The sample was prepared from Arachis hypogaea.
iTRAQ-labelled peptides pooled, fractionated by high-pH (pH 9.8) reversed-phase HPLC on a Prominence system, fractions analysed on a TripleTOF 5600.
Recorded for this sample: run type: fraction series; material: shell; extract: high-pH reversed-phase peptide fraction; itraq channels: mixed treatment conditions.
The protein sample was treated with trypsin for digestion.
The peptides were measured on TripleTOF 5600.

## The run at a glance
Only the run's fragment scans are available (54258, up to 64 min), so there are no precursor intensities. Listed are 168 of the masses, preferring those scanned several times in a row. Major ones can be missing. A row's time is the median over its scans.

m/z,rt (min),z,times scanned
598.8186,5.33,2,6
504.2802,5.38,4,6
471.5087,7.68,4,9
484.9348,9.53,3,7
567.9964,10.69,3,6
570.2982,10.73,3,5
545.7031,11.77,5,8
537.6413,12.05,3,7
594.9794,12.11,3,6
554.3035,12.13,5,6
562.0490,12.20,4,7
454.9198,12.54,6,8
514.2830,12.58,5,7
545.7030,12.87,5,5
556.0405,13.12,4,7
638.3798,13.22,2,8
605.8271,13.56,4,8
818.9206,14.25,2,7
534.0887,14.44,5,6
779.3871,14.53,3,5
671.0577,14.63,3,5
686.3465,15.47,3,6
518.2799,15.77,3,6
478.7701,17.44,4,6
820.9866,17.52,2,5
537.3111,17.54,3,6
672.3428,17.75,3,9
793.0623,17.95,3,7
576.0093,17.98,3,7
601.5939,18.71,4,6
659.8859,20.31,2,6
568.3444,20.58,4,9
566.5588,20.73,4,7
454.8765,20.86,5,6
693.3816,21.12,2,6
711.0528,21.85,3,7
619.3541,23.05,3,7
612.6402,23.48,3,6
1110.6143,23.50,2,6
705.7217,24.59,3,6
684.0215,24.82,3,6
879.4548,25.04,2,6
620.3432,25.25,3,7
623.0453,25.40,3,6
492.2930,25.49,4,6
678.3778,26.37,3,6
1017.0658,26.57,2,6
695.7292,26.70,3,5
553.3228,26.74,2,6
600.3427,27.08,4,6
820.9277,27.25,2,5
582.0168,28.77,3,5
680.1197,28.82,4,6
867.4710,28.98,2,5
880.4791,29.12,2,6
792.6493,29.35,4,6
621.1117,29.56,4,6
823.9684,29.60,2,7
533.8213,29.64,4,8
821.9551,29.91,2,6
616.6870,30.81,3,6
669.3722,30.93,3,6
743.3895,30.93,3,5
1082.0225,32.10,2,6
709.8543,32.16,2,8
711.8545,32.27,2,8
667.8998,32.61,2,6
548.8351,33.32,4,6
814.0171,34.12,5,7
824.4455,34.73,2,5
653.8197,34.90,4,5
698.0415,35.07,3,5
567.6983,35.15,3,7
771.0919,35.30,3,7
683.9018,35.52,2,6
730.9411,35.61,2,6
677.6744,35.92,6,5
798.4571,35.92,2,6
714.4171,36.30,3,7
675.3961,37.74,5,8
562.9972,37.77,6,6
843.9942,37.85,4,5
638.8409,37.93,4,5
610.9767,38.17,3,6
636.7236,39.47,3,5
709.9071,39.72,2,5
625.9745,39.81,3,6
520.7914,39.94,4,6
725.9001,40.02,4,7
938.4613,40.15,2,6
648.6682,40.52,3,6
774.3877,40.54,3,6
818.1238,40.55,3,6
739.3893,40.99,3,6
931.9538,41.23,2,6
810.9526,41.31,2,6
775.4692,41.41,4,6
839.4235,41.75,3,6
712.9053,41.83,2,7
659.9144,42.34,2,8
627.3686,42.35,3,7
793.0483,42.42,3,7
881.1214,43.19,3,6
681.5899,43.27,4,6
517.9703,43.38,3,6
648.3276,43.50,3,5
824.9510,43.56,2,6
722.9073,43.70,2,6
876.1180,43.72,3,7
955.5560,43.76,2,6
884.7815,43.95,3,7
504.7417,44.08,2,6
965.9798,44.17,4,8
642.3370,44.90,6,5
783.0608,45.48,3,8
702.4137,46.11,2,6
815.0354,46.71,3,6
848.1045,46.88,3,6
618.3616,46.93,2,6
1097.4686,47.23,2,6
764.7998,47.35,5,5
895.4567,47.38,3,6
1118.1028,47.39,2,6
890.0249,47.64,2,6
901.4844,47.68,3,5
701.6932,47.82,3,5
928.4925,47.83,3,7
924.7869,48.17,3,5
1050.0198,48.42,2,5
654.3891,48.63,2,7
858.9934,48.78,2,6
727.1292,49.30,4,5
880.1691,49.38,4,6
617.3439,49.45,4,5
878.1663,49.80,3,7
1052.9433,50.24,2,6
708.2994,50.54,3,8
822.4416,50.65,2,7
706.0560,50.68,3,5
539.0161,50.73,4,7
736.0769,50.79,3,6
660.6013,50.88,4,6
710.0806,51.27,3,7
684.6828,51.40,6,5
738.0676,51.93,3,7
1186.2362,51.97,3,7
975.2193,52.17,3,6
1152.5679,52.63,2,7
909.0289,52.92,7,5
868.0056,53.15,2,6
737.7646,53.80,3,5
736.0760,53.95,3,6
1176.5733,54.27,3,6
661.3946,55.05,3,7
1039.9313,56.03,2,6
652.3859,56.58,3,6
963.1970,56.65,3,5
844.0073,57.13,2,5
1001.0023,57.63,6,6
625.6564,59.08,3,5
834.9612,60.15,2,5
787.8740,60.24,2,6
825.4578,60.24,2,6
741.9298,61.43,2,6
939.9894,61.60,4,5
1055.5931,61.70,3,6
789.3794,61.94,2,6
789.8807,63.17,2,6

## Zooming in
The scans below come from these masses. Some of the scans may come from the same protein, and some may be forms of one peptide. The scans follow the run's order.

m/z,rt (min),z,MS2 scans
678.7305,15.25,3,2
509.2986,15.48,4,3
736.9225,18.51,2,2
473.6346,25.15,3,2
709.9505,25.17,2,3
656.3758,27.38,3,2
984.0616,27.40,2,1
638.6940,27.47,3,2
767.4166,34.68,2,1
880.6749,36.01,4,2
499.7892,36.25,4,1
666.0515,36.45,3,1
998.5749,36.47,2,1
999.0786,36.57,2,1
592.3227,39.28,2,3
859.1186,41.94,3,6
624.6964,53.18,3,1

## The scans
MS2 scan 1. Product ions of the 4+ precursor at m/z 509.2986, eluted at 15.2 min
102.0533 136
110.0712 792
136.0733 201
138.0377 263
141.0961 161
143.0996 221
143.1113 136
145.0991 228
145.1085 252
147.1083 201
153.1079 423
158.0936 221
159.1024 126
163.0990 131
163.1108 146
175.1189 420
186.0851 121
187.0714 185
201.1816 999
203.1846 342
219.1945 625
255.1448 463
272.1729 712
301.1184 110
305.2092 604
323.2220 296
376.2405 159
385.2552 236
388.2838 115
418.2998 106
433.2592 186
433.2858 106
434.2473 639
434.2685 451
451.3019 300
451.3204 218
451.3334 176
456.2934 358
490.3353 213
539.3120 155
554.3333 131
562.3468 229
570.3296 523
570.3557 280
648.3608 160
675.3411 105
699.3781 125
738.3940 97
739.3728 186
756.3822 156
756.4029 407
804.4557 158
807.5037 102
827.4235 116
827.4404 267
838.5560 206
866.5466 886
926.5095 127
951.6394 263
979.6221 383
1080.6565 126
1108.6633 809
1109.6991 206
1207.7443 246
Best candidate: [+304.2054]-EK[+304.2054]IEVAGENALPR
Est. probability: 99%
Source protein: Beta-amylase (Ahy_B03g067031, A0A445A5U4)
Identified fragments:
| m/z | ion |
|---|---|
| 102.0533 | immonium E |
| 158.0936 | y1-NH3 |
| 175.1189 | y1 |
| 186.0851 | int NA |
| 187.0714 | int GE |
| 255.1448 | y2-NH3 |
| 272.1729 | y2 |
| 385.2552 | y3 |
| 434.2473 | b1 |
| 456.2934 | y4 |
| 570.3296 | y5 |
| 699.3781 | y6 |
| 738.3940 | y7-H2O |
| 739.3728 | y7-NH3 |
| 756.4029 | y7 |
| 827.4404 | y8 |
| 838.5560 | a2 |
| 866.5466 | b2 |
| 926.5095 | y9 |
| 951.6394 | a3 |
| 979.6221 | b3 |
| 1108.6633 | b4 |
| 1207.7443 | b5 |

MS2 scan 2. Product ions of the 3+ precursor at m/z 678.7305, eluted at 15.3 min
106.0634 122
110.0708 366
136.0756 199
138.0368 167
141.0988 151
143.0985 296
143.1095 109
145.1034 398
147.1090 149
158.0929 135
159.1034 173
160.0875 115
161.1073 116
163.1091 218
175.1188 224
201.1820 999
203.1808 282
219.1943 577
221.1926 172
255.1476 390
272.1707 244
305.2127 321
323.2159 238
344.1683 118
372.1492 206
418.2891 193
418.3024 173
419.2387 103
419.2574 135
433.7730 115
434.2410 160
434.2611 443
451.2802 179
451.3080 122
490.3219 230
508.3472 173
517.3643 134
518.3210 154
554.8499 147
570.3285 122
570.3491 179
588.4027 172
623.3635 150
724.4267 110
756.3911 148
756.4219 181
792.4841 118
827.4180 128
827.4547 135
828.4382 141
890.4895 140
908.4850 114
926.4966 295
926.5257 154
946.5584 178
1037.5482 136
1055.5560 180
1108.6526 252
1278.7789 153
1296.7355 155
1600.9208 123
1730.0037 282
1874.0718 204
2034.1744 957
The same neutral mass as scan 1, in a different charge state and at about the same time. Shared peaks include scan 1's y1, y2, y5, y7 and y9.
Best candidate: [+304.2054]-EK[+304.2054]IEVAGENALPR
Est. probability: 99%
Source protein: Beta-amylase (Ahy_B03g067031, A0A445A5U4)
Identified fragments:
| m/z | ion |
|---|---|
| 158.0929 | y1-NH3 |
| 175.1188 | y1 |
| 255.1476 | y2-NH3 |
| 272.1707 | y2 |
| 305.2127 | cleaved tag |
| 372.1492 | int AGEN |
| 433.7730 | b2(2+) |
| 434.2611 | b1 |
| 490.3219 | b3(2+) |
| 554.8499 | b4(2+) |
| 570.3285 | y5 |
| 724.4267 | b8-NH3(2+) |
| 756.3911 | y7 |
| 827.4180 | y8 |
| 908.4850 | y9-H2O |
| 926.4966 | y9 |
| 1037.5482 | y10-H2O |
| 1055.5560 | y10 |
| 1278.7789 | b6 |
| 1600.9208 | y12 |
| 2034.1744 | precursor |

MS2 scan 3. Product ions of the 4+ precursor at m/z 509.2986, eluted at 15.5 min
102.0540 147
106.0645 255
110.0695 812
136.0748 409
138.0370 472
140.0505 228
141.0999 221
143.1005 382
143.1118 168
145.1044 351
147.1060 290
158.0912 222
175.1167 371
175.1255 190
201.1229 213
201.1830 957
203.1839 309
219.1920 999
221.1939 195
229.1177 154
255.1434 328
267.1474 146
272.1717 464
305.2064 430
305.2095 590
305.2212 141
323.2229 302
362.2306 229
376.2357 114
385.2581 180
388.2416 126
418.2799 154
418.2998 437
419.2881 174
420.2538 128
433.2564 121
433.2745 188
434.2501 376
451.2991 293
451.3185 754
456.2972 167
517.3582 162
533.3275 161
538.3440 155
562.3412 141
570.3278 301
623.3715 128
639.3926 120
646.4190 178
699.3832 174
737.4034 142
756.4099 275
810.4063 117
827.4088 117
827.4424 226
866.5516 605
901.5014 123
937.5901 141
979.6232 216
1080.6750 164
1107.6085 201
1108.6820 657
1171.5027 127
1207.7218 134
Same precursor as scan 1 and at about the same time. Recurring here: scan 1's y1, y2, y3, y4, y5, y6, y7 and y8.
Best candidate: [+304.2054]-EK[+304.2054]IEVAGENALPR
Est. probability: 99%
Source protein: Beta-amylase (Ahy_B03g067031, A0A445A5U4)
Identified fragments:
| m/z | ion |
|---|---|
| 102.0540 | immonium E |
| 158.0912 | y1-NH3 |
| 175.1167 | y1 |
| 255.1434 | y2-NH3 |
| 272.1717 | y2 |
| 385.2581 | y3 |
| 434.2501 | b1 |
| 456.2972 | y4 |
| 570.3278 | y5 |
| 699.3832 | y6 |
| 756.4099 | y7 |
| 810.4063 | y8-NH3 |
| 827.4424 | y8 |
| 866.5516 | b2 |
| 979.6232 | b3 |
| 1108.6820 | b4 |

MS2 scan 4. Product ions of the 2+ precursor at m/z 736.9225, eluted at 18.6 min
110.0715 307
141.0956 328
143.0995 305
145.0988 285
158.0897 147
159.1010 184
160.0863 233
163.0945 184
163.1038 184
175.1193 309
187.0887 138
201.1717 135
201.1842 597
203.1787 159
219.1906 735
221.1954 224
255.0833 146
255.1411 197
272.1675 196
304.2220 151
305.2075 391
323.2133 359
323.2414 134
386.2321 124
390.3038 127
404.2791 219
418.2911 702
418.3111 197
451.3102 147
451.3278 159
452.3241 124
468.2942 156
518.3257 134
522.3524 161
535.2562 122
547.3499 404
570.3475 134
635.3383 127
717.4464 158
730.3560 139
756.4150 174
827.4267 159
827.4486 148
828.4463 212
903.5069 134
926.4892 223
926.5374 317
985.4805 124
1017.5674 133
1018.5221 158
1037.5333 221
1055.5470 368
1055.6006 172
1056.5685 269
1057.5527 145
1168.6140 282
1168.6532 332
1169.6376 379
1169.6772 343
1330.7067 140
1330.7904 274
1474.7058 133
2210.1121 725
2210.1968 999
Against scan 1, the neutral mass is about 561.33 Da lighter. Recurring here: scan 1's y1, y2, y7, y8 and y9. Moved by the same mass: that scan's b3 to 418.2911 (b1 here).
Best candidate: [+304.2054]-IEVAGENALPR
Est. probability: 99%
Source protein: Beta-amylase (Ahy_B03g067031, A0A445A5U4)
Identified fragments:
| m/z | ion |
|---|---|
| 158.0897 | y1-NH3 |
| 175.1193 | y1 |
| 255.1411 | y2-NH3 |
| 272.1675 | y2 |
| 390.3038 | a1 |
| 418.2911 | b1 |
| 547.3499 | b2 |
| 717.4464 | b4 |
| 756.4150 | y7 |
| 827.4267 | y8 |
| 903.5069 | b6 |
| 926.4892 | y9 |
| 1017.5674 | b7 |
| 1037.5333 | y10-H2O |
| 1055.5470 | y10 |

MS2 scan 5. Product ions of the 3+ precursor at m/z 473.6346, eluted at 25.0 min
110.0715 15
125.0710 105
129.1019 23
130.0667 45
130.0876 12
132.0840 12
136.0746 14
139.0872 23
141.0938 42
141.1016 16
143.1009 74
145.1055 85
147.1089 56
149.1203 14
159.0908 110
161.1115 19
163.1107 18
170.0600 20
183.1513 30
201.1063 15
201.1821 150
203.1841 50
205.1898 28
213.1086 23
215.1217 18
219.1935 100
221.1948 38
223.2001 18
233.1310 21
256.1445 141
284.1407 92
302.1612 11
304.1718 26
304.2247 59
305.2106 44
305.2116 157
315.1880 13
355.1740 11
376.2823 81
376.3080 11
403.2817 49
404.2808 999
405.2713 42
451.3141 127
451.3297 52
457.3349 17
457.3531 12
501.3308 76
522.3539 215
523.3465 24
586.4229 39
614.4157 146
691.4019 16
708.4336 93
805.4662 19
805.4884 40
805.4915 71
Best candidate: [+304.2054]-VPIPWAK[+304.2054]
Est. probability: 99%
Source protein: Tyrosinase copper-binding domain-containing protein (Ahy_A03g011634, A0A445DRA1)
Identified fragments:
| m/z | ion |
|---|---|
| 159.0908 | immonium W |
| 256.1445 | int PW-CO |
| 284.1407 | int PW |
| 305.2116 | cleaved tag |
| 355.1740 | int PWA |
| 376.2823 | a1 |
| 404.2808 | b1 |
| 451.3141 | y1 |
| 501.3308 | b2 |
| 522.3539 | y2 |
| 586.4229 | a3 |
| 614.4157 | b3 |
| 691.4019 | y3-NH3 |
| 708.4336 | y3 |
| 805.4884 | y4 |

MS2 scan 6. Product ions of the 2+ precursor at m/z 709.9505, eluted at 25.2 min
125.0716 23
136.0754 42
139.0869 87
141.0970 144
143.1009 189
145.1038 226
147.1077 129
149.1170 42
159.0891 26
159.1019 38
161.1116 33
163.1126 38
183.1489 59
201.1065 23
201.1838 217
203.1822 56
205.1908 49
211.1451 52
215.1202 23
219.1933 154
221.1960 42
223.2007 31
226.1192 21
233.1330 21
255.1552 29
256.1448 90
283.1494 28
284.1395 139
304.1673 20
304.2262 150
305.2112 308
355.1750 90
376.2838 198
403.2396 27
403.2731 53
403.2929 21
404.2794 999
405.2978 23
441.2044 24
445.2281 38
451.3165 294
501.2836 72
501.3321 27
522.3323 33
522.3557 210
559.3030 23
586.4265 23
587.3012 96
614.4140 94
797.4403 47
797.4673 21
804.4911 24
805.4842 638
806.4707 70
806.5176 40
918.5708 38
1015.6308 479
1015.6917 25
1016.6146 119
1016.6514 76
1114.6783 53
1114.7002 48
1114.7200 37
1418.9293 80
Same neutral mass as scan 5, in a different charge state and at about the same time. The peaks in common include that scan's b1, b2, b3, y1, y2 and y4.
Best candidate: [+304.2054]-VPIPWAK[+304.2054]
Est. probability: 95%
Source protein: Tyrosinase copper-binding domain-containing protein (Ahy_A03g011634, A0A445DRA1)
Identified fragments:
| m/z | ion |
|---|---|
| 159.0891 | immonium W |
| 183.1489 | int PI-CO |
| 211.1451 | int PI |
| 256.1448 | int PW-CO |
| 284.1395 | int PW |
| 305.2112 | cleaved tag |
| 355.1750 | int PWA |
| 376.2838 | a1 |
| 403.2396 | y4(2+) |
| 404.2794 | b1 |
| 451.3165 | y1 |
| 501.3321 | b2 |
| 522.3557 | y2 |
| 586.4265 | a3 |
| 614.4140 | b3 |
| 805.4842 | y4 |
| 918.5708 | y5 |
| 1015.6308 | y6 |

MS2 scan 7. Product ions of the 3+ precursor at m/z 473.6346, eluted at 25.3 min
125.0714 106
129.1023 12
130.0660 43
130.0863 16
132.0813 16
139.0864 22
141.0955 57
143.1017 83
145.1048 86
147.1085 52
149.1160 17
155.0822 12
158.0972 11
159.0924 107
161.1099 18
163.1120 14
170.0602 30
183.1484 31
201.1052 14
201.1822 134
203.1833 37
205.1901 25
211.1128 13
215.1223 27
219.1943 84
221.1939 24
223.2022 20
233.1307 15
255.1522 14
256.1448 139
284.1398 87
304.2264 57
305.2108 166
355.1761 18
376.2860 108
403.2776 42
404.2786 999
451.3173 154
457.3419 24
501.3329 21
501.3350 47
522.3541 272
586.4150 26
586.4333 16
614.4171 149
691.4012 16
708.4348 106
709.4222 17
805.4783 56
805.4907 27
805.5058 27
The same precursor as scan 5 and at about the same time. The peaks in common include scan 5's b1, b2, b3, y1, y2, y3 and y4.
Best candidate: [+304.2054]-VPIPWAK[+304.2054]
Est. probability: 99%
Source protein: Tyrosinase copper-binding domain-containing protein (Ahy_A03g011634, A0A445DRA1)
Identified fragments:
| m/z | ion |
|---|---|
| 159.0924 | immonium W |
| 256.1448 | int PW-CO |
| 284.1398 | int PW |
| 305.2108 | cleaved tag |
| 355.1761 | int PWA |
| 376.2860 | a1 |
| 404.2786 | b1 |
| 451.3173 | y1 |
| 501.3329 | b2 |
| 522.3541 | y2 |
| 614.4171 | b3 |
| 691.4012 | y3-NH3 |
| 708.4348 | y3 |
| 805.4907 | y4 |

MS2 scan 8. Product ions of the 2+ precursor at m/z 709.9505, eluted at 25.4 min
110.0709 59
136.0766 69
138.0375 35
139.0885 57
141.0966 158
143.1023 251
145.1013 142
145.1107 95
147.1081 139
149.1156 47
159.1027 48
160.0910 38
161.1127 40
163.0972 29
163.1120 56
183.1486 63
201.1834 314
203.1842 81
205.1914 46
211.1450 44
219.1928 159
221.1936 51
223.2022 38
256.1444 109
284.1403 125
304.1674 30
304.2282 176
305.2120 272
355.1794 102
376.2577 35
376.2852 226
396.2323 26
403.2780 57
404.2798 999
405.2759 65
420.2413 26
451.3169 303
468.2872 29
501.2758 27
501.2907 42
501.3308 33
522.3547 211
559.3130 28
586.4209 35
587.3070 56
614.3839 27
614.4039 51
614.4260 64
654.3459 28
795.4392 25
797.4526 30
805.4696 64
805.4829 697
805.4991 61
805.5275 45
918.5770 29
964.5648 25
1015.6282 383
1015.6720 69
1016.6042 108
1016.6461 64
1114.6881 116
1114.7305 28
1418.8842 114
The same precursor as scan 6 and at about the same time. Shared peaks include scan 6's b1, b2, b3, y1, y2, y4, y5 and y6.
Best candidate: [+304.2054]-VPIPWAK[+304.2054]
Est. probability: 85%
Source protein: Tyrosinase copper-binding domain-containing protein (Ahy_A03g011634, A0A445DRA1)
Identified fragments:
| m/z | ion |
|---|---|
| 183.1486 | int PI-CO |
| 211.1450 | int PI |
| 256.1444 | int PW-CO |
| 284.1403 | int PW |
| 305.2120 | cleaved tag |
| 376.2852 | a1 |
| 404.2798 | b1 |
| 451.3169 | y1 |
| 501.3308 | b2 |
| 522.3547 | y2 |
| 586.4209 | a3 |
| 614.4260 | b3 |
| 805.4829 | y4 |
| 918.5770 | y5 |
| 1015.6282 | y6 |

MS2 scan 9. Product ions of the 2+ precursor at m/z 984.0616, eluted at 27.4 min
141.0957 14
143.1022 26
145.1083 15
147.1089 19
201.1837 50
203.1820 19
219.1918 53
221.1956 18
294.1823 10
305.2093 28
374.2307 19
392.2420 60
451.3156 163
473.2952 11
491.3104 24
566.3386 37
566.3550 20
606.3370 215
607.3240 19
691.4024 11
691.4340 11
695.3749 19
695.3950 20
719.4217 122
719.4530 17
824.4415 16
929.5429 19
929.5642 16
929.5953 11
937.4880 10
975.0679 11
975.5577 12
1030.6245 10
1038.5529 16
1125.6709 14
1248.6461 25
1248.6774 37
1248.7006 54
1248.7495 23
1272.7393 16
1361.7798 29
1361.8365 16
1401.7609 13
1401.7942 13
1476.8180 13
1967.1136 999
Best candidate: [+304.2054]-SVDLPLTLEEN[+0.9840]K[+304.2054]
Est. probability: 99%
Source protein: Tyrosinase copper-binding domain-containing protein (Ahy_A03g011634, A0A445DRA1)
Identified fragments:
| m/z | ion |
|---|---|
| 392.2420 | b1 |
| 451.3156 | y1 |
| 473.2952 | b2-H2O |
| 491.3104 | b2 |
| 566.3386 | y2 |
| 606.3370 | b3 |
| 695.3950 | y3 |
| 719.4217 | b4 |
| 824.4415 | y4 |
| 929.5642 | b6 |
| 975.0679 | precursor-H2O(2+) |
| 975.5577 | precursor-NH3(2+) |
| 1030.6245 | b7 |
| 1038.5529 | y6 |
| 1125.6709 | b8-H2O |
| 1248.7006 | y8 |
| 1272.7393 | b9 |
| 1361.7798 | y9 |
| 1401.7942 | b10 |
| 1476.8180 | y10 |
| 1967.1136 | precursor |

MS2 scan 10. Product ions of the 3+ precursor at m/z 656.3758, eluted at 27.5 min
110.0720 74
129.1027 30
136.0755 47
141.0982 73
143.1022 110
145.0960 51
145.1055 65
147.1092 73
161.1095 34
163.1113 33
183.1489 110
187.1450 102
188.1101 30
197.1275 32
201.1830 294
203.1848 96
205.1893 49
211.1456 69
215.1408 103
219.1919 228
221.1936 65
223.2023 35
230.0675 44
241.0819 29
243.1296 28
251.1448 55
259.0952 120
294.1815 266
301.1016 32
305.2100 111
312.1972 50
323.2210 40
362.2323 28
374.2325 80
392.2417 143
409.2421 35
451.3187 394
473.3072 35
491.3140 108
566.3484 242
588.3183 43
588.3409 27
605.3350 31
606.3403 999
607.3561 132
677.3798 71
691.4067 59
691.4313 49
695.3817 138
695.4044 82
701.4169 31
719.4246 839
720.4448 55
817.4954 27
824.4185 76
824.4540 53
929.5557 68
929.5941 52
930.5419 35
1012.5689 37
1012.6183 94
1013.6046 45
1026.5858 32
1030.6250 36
Same neutral mass as scan 9, at another charge and at about the same time. Recurring here: that scan's b2, b3, b4, b6, b7, y1, y2 and y3.
Best candidate: [+304.2054]-SVDLPLTLEEN[+0.9840]K[+304.2054]
Est. probability: 99%
Source protein: Tyrosinase copper-binding domain-containing protein (Ahy_A03g011634, A0A445DRA1)
Identified fragments:
| m/z | ion |
|---|---|
| 183.1489 | int LP-CO |
| 187.1450 | int LT-CO |
| 197.1275 | int LT-H2O |
| 211.1456 | int LP |
| 215.1408 | int LT |
| 305.2100 | cleaved tag |
| 392.2417 | b1 |
| 451.3187 | y1 |
| 473.3072 | b2-H2O |
| 491.3140 | b2 |
| 566.3484 | y2 |
| 588.3183 | b3-H2O |
| 606.3403 | b3 |
| 677.3798 | y3-H2O |
| 691.4313 | a4 |
| 695.3817 | y3 |
| 701.4169 | b4-H2O |
| 719.4246 | b4 |
| 824.4185 | y4 |
| 929.5557 | b6 |
| 1030.6250 | b7 |

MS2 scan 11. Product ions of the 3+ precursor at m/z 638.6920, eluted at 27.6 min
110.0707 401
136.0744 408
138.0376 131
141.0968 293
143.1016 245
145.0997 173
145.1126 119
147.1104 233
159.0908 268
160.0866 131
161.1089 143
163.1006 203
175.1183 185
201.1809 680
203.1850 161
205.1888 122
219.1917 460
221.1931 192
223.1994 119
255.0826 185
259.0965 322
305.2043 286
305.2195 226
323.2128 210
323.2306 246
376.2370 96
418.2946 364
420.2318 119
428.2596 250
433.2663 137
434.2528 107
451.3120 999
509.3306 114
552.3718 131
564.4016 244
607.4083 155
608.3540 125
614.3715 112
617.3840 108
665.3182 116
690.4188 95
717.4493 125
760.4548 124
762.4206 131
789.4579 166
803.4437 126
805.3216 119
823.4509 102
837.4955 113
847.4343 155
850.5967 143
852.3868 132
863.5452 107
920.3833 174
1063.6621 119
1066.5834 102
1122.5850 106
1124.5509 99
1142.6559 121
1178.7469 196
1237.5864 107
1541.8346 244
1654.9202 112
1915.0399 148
Best candidate: [+304.2054]-DGMGADSIGEILK[+304.2054]
Est. probability: 90%
Source protein: Chromo domain-containing protein (Ahy_A01g003560, A0A445ET83)
Identified fragments:
| m/z | ion |
|---|---|
| 420.2318 | b1 |
| 451.3120 | y1 |
| 564.4016 | y2 |
| 665.3182 | b4 |
| 863.5452 | y5 |
| 1063.6621 | y7 |
| 1237.5864 | b10 |

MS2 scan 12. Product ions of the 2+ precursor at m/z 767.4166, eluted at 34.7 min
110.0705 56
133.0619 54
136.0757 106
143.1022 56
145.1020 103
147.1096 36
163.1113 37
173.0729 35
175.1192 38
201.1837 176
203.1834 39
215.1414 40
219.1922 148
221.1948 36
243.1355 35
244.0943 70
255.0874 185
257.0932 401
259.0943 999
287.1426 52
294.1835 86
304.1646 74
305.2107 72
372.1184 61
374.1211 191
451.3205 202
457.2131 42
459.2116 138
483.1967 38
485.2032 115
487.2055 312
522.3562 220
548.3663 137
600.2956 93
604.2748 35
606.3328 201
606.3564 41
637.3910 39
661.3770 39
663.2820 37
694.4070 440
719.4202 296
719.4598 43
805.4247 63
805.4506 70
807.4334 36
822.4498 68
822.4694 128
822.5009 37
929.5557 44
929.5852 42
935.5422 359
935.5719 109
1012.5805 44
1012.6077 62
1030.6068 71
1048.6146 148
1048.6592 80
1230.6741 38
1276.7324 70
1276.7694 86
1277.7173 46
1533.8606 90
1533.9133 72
Compared with scan 10, this peptide measures about 433.29 Da lighter. Shared peaks include scan 10's b3, b4, b6 and b7. Shifted by that mass: scan 10's y2 to 133.0619 (y1 here).
Best candidate: [+304.2054]-SVDLPLTLEEN
Est. probability: 99%
Source protein: Tyrosinase copper-binding domain-containing protein (Ahy_A03g011634, A0A445DRA1)
Identified fragments:
| m/z | ion |
|---|---|
| 133.0619 | y1 |
| 244.0943 | y2-H2O |
| 305.2107 | cleaved tag |
| 374.1211 | y3-NH3 |
| 487.2055 | y4-NH3 |
| 606.3328 | b3 |
| 719.4202 | b4 |
| 929.5557 | b6 |
| 1012.6077 | b7-H2O |
| 1030.6068 | b7 |

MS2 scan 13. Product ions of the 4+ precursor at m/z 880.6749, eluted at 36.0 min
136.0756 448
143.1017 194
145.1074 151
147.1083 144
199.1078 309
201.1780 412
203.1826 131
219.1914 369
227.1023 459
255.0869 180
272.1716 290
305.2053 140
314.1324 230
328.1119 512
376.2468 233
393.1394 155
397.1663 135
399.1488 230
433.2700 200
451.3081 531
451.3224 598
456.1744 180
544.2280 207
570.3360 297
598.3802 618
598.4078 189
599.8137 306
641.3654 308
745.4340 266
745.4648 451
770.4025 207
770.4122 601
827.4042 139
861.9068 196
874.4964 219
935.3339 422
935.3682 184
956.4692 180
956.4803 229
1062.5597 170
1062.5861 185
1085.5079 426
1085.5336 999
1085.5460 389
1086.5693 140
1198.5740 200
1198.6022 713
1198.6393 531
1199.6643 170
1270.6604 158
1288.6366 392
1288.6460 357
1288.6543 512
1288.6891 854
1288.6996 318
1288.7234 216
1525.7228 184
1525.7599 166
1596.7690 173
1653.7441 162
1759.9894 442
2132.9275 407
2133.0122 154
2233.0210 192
Best candidate: [+304.2054]-AGHAEWELPDDAGSYNDVPESTEFFK[+304.2054]
Est. probability: 99%
Source protein: Beta-amylase (Ahy_B03g067031, A0A445A5U4)
Identified fragments:
| m/z | ion |
|---|---|
| 136.0756 | immonium Y |
| 199.1078 | int PE-CO |
| 227.1023 | int PE |
| 314.1324 | int PES |
| 328.1119 | int PDD |
| 376.2468 | b1 |
| 393.1394 | int YND |
| 399.1488 | int PDDA |
| 433.2700 | b2 |
| 451.3224 | y1 |
| 456.1744 | int PDDAG |
| 544.2280 | int PESTE |
| 570.3360 | b3 |
| 598.3802 | y2 |
| 599.8137 | b8(2+) |
| 641.3654 | b4 |
| 745.4648 | y3 |
| 770.4122 | b5 |
| 827.4042 | b13(2+) |
| 861.9068 | b14-H2O(2+) |
| 874.4964 | y4 |
| 956.4803 | b6 |
| 1062.5861 | y6 |
| 1085.5336 | b7 |
| 1198.6022 | b8 |
| 1270.6604 | y8-H2O |
| 1288.6891 | y8 |
| 1525.7228 | b11 |
| 1596.7690 | b12 |
| 2132.9275 | b17 |

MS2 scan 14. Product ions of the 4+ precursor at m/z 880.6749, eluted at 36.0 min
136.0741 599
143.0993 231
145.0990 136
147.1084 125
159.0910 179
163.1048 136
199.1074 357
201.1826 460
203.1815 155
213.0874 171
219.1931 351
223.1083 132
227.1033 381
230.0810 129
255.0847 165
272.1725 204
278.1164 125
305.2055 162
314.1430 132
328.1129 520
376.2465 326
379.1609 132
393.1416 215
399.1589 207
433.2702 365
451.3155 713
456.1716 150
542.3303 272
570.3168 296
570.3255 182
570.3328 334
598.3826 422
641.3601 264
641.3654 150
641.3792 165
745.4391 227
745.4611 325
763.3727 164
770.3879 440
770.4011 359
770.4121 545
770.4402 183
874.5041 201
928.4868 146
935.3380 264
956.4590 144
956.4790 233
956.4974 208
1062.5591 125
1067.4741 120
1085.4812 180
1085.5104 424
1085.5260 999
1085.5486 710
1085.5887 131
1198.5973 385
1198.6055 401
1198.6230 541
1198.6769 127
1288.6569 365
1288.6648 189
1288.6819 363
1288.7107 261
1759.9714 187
The same precursor as scan 13 and at about the same time. Shared peaks include that scan's b6, b7, b8, y1, y2, y3, y4 and y8.
Best candidate: [+304.2054]-AGHAEWELPDDAGSYNDVPESTEFFK[+304.2054]
Est. probability: 99%
Source protein: Beta-amylase (Ahy_B03g067031, A0A445A5U4)
Identified fragments:
| m/z | ion |
|---|---|
| 136.0741 | immonium Y |
| 159.0910 | immonium W |
| 328.1129 | int PDD |
| 376.2465 | b1 |
| 379.1609 | int AGSY |
| 393.1416 | int YND |
| 433.2702 | b2 |
| 451.3155 | y1 |
| 456.1716 | int PDDAG |
| 542.3303 | a3 |
| 570.3328 | b3 |
| 598.3826 | y2 |
| 641.3654 | b4 |
| 745.4611 | y3 |
| 763.3727 | b11(2+) |
| 770.4121 | b5 |
| 874.5041 | y4 |
| 928.4868 | a6 |
| 956.4974 | b6 |
| 1062.5591 | y6 |
| 1085.5260 | b7 |
| 1198.6230 | b8 |
| 1288.6648 | y8 |

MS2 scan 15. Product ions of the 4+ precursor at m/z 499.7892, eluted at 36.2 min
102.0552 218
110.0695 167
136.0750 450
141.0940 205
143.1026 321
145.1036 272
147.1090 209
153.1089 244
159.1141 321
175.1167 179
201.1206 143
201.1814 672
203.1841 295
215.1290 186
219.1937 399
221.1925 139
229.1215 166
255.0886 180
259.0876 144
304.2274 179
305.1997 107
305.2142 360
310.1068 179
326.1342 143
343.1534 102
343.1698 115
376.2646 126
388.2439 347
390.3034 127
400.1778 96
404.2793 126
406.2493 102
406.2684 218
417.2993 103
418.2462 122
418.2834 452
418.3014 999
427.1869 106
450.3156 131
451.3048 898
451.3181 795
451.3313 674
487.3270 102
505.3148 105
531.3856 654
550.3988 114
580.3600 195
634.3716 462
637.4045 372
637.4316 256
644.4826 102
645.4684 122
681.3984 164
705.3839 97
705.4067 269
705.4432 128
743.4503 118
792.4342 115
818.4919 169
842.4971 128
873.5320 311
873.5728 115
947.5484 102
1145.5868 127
Best candidate: [+304.2054]-LLLNDLEAETEK[+304.2054]
Est. probability: 99%
Source protein: Synaptotagmin (Ahy_A02g005277, A0A445E687)
Identified fragments:
| m/z | ion |
|---|---|
| 102.0552 | immonium E |
| 305.2142 | cleaved tag |
| 390.3034 | a1 |
| 418.3014 | b1 |
| 451.3181 | y1 |
| 531.3856 | b2 |
| 580.3600 | y2 |
| 681.3984 | y3 |
| 792.4342 | y4-H2O |
| 873.5320 | b5 |

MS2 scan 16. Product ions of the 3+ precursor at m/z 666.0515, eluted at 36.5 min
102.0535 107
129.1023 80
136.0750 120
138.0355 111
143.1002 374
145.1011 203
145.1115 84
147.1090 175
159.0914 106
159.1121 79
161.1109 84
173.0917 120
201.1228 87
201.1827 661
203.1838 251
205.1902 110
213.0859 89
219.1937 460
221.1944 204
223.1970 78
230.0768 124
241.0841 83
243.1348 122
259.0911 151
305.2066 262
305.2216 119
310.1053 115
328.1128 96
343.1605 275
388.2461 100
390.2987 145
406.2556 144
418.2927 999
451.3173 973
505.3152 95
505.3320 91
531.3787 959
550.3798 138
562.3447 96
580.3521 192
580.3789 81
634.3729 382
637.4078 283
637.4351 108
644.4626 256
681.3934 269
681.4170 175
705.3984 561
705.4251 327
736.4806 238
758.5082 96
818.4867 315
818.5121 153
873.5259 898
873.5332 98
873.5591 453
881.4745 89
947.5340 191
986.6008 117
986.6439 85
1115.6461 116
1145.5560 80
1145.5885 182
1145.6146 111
The same neutral mass as scan 15, at another charge and at about the same time. The peaks in common include scan 15's b1, b2, b5, y1 and y2.
Best candidate: [+304.2054]-LLLNDLEAETEK[+304.2054]
Est. probability: 99%
Source protein: Synaptotagmin (Ahy_A02g005277, A0A445E687)
Identified fragments:
| m/z | ion |
|---|---|
| 102.0535 | immonium E |
| 343.1605 | int LND |
| 390.2987 | a1 |
| 418.2927 | b1 |
| 451.3173 | y1 |
| 531.3787 | b2 |
| 562.3447 | y2-H2O |
| 580.3521 | y2 |
| 644.4626 | b3 |
| 681.4170 | y3 |
| 758.5082 | b4 |
| 873.5332 | b5 |
| 881.4745 | y5 |
| 986.6008 | b6 |
| 1115.6461 | b7 |
Probable second peptide in the scan: [+304.2054]-TVEAIEESVVSVK[+304.2054] (3+, m/z 666.72): b3 634.3729, y4 736.4806, b5 818.4867, b6 947.5340

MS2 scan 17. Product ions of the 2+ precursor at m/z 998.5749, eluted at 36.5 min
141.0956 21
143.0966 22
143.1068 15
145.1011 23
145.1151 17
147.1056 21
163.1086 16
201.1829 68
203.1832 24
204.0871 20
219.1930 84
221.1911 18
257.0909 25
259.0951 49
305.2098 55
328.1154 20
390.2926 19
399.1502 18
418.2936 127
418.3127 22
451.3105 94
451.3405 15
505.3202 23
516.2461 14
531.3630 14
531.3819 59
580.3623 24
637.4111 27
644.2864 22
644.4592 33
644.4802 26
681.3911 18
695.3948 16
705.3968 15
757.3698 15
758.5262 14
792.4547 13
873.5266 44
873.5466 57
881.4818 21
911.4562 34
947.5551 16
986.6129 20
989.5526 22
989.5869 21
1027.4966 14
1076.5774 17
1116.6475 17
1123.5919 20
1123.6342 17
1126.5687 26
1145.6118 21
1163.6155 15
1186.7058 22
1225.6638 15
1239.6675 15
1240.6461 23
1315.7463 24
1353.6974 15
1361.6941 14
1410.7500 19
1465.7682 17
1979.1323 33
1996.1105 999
The same neutral mass as scan 16, in a different charge state and at about the same time. The peaks in common include scan 16's b1, b2, b3, b5, b6, y1, y2 and y5.
Best candidate: [+304.2054]-LLLNDLEAETEK[+304.2054]
Est. probability: 99%
Source protein: Synaptotagmin (Ahy_A02g005277, A0A445E687)
Identified fragments:
| m/z | ion |
|---|---|
| 305.2098 | cleaved tag |
| 418.2936 | b1 |
| 451.3105 | y1 |
| 531.3819 | b2 |
| 580.3623 | y2 |
| 644.4592 | b3 |
| 792.4547 | y4-H2O |
| 873.5266 | b5 |
| 881.4818 | y5 |
| 986.6129 | b6 |
| 989.5526 | precursor-H2O(2+) |
| 1123.6342 | y7 |
| 1186.7058 | b8 |
| 1315.7463 | b9 |
| 1465.7682 | y10 |

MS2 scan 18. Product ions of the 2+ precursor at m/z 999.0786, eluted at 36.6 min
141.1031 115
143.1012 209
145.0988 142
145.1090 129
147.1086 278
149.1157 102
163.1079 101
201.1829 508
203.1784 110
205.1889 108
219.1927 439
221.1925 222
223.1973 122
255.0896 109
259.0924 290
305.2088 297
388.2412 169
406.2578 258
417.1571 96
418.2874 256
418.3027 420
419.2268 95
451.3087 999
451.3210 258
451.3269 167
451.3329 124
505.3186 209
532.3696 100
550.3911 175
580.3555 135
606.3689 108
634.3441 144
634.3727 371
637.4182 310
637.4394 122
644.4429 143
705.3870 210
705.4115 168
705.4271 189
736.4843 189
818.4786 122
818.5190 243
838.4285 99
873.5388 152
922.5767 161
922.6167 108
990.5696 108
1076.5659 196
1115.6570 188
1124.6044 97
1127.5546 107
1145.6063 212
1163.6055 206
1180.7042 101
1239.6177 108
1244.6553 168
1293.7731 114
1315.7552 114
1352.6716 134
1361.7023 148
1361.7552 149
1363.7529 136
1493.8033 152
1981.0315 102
Best candidate: [+304.2054]-LLLNDLEAETEK[+304.2054] via the M+1 peak
Est. probability: 80%
Source protein: Synaptotagmin (Ahy_A02g005277, A0A445E687), if the peptide is right
Identified fragments:
| m/z | ion |
|---|---|
| 418.3027 | b1 |
| 451.3210 | y1 |
| 580.3555 | y2 |
| 873.5388 | b5 |
| 1115.6570 | b7 |
| 1315.7552 | b9 |
| 1352.6716 | y9 |

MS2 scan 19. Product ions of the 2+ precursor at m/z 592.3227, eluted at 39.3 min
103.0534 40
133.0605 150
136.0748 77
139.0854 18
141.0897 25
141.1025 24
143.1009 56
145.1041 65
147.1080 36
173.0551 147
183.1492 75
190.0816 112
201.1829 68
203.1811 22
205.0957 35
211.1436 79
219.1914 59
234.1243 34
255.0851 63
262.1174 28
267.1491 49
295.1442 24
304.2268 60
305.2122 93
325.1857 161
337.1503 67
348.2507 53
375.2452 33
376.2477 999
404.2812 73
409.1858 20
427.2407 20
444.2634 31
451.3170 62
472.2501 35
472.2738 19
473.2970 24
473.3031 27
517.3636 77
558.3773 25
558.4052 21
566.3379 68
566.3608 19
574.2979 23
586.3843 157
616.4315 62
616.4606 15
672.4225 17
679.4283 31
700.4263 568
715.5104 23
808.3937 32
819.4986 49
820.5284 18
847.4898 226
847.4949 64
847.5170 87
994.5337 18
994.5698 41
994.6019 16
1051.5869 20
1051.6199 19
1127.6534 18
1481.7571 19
Best candidate: [+304.2054]-APLNFFGN
Est. probability: 99%
Source protein: Tyrosinase copper-binding domain-containing protein (Ahy_A03g011634, A0A445DRA1)
Identified fragments:
| m/z | ion |
|---|---|
| 133.0605 | y1 |
| 173.0551 | y2-NH3 |
| 183.1492 | int PL-CO |
| 190.0816 | y2 |
| 205.0957 | int FG |
| 211.1436 | int PL |
| 234.1243 | int NF-CO |
| 262.1174 | int NF |
| 267.1491 | int FF-CO |
| 295.1442 | int FF |
| 305.2122 | cleaved tag |
| 325.1857 | int PLN |
| 337.1503 | y3 |
| 348.2507 | a1 |
| 376.2477 | b1 |
| 409.1858 | int NFF |
| 472.2501 | int PLNF |
| 473.3031 | b2 |
| 586.3843 | b3 |
| 700.4263 | b4 |
| 808.3937 | y7 |
| 819.4986 | a5 |
| 847.4949 | b5 |
| 994.5698 | b6 |
| 1051.5869 | b7 |

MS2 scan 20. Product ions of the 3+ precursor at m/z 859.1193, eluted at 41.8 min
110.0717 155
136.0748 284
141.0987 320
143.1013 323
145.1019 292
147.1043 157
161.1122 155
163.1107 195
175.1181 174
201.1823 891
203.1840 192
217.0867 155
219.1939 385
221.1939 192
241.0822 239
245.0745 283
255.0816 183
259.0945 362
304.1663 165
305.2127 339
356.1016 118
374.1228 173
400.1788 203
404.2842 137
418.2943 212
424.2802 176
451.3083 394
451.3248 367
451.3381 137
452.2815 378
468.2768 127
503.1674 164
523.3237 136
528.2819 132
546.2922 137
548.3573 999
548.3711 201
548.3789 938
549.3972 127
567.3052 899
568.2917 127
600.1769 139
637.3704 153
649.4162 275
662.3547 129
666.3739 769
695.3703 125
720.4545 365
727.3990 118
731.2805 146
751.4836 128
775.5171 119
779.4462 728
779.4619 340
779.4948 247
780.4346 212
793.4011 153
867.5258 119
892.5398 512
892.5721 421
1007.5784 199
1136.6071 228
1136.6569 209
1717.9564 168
Best candidate: [+304.2054]-FDVLLN[+0.9840]EEEDAQFATPK[+304.2054]
Est. probability: 99%
Source protein: Tyrosinase copper-binding domain-containing protein (Ahy_A03g011634, A0A445DRA1)
Identified fragments:
| m/z | ion |
|---|---|
| 305.2127 | cleaved tag |
| 424.2802 | a1 |
| 451.3248 | y1 |
| 452.2815 | b1 |
| 548.3711 | y2 |
| 567.3052 | b2 |
| 649.4162 | y3 |
| 666.3739 | b3 |
| 720.4545 | y4 |
| 779.4619 | b4 |
| 867.5258 | y5 |
| 892.5398 | b5 |
| 1007.5784 | b6 |
| 1136.6071 | b7 |

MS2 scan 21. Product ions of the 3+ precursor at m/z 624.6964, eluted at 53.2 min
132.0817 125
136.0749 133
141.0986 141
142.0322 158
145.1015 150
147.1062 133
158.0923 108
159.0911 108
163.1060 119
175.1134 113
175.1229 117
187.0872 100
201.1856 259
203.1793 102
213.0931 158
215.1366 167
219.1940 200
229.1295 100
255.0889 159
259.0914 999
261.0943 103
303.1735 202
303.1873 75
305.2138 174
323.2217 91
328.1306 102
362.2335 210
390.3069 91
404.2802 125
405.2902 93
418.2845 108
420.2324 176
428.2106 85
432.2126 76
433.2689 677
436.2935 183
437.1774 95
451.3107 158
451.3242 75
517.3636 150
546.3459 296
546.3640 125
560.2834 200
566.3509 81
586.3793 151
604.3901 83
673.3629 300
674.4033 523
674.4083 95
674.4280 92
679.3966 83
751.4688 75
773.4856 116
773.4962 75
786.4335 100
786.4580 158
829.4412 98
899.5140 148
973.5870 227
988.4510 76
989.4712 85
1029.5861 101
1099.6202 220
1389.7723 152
Best candidate: [+304.2054]-GAIQVAELLLQEGAR
Est. probability: 99%
Source protein: S-acyltransferase (Ahy_B01g055287, A0A445AVU9)
Identified fragments:
| m/z | ion |
|---|---|
| 158.0923 | y1-NH3 |
| 229.1295 | y2-NH3 |
| 303.1735 | y3 |
| 305.2138 | cleaved tag |
| 362.2335 | b1 |
| 428.2106 | int QVAE |
| 432.2126 | y4 |
| 433.2689 | b2 |
| 546.3640 | b3 |
| 560.2834 | y5 |
| 673.3629 | y6 |
| 674.4083 | b4 |
| 773.4856 | b5 |
| 786.4580 | y7 |
| 899.5140 | y8 |
| 1099.6202 | y10 |

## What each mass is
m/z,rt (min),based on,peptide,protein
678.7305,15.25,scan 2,[+304.2054]-EK[+304.2054]IEVAGENALPR,Beta-amylase (A0A445A5U4)
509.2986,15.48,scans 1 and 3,[+304.2054]-EK[+304.2054]IEVAGENALPR,Beta-amylase (A0A445A5U4)
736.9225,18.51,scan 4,[+304.2054]-IEVAGENALPR,Beta-amylase (A0A445A5U4)
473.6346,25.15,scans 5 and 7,[+304.2054]-VPIPWAK[+304.2054],Tyrosinase copper-binding domain-containing protein (A0A445DRA1)
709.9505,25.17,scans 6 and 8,[+304.2054]-VPIPWAK[+304.2054],Tyrosinase copper-binding domain-containing protein (A0A445DRA1)
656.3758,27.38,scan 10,[+304.2054]-SVDLPLTLEEN[+0.9840]K[+304.2054],Tyrosinase copper-binding domain-containing protein (A0A445DRA1)
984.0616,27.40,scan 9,[+304.2054]-SVDLPLTLEEN[+0.9840]K[+304.2054],Tyrosinase copper-binding domain-containing protein (A0A445DRA1)
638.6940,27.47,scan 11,[+304.2054]-DGMGADSIGEILK[+304.2054],Chromo domain-containing protein (A0A445ET83)
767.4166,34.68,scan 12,[+304.2054]-SVDLPLTLEEN,Tyrosinase copper-binding domain-containing protein (A0A445DRA1)
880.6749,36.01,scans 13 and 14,[+304.2054]-AGHAEWELPDDAGSYNDVPESTEFFK[+304.2054],Beta-amylase (A0A445A5U4)
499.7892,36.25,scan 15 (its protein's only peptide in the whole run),[+304.2054]-LLLNDLEAETEK[+304.2054],Synaptotagmin (A0A445E687) (rests on one peptide)
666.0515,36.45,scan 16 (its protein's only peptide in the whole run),[+304.2054]-LLLNDLEAETEK[+304.2054],Synaptotagmin (A0A445E687) (rests on one peptide)
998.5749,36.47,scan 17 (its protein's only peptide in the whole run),[+304.2054]-LLLNDLEAETEK[+304.2054],Synaptotagmin (A0A445E687) (rests on one peptide)
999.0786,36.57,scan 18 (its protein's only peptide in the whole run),[+304.2054]-LLLNDLEAETEK[+304.2054] via the M+1 peak (uncertain),"Synaptotagmin (A0A445E687), if the peptide is right (rests on one peptide)"
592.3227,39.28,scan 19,[+304.2054]-APLNFFGN,Tyrosinase copper-binding domain-containing protein (A0A445DRA1)
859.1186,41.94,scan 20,[+304.2054]-FDVLLN[+0.9840]EEEDAQFATPK[+304.2054],Tyrosinase copper-binding domain-containing protein (A0A445DRA1)
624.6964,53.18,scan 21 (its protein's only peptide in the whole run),[+304.2054]-GAIQVAELLLQEGAR,S-acyltransferase (A0A445AVU9) (rests on one peptide)

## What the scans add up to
- Scans 1, 2, 3, 4, 13 and 14: 3 peptides of Beta-amylase (Ahy_B03g067031, A0A445A5U4). These scans cover residues 283-308 and 432-444 of its 554 residues.
- Scans 5, 6, 7, 8, 9, 10, 12, 19 and 20: 5 peptides of Tyrosinase copper-binding domain-containing protein (Ahy_A03g011634, A0A445DRA1). These scans cover residues 288-295, 409-415, 436-447 and 486-502 of its 571 residues.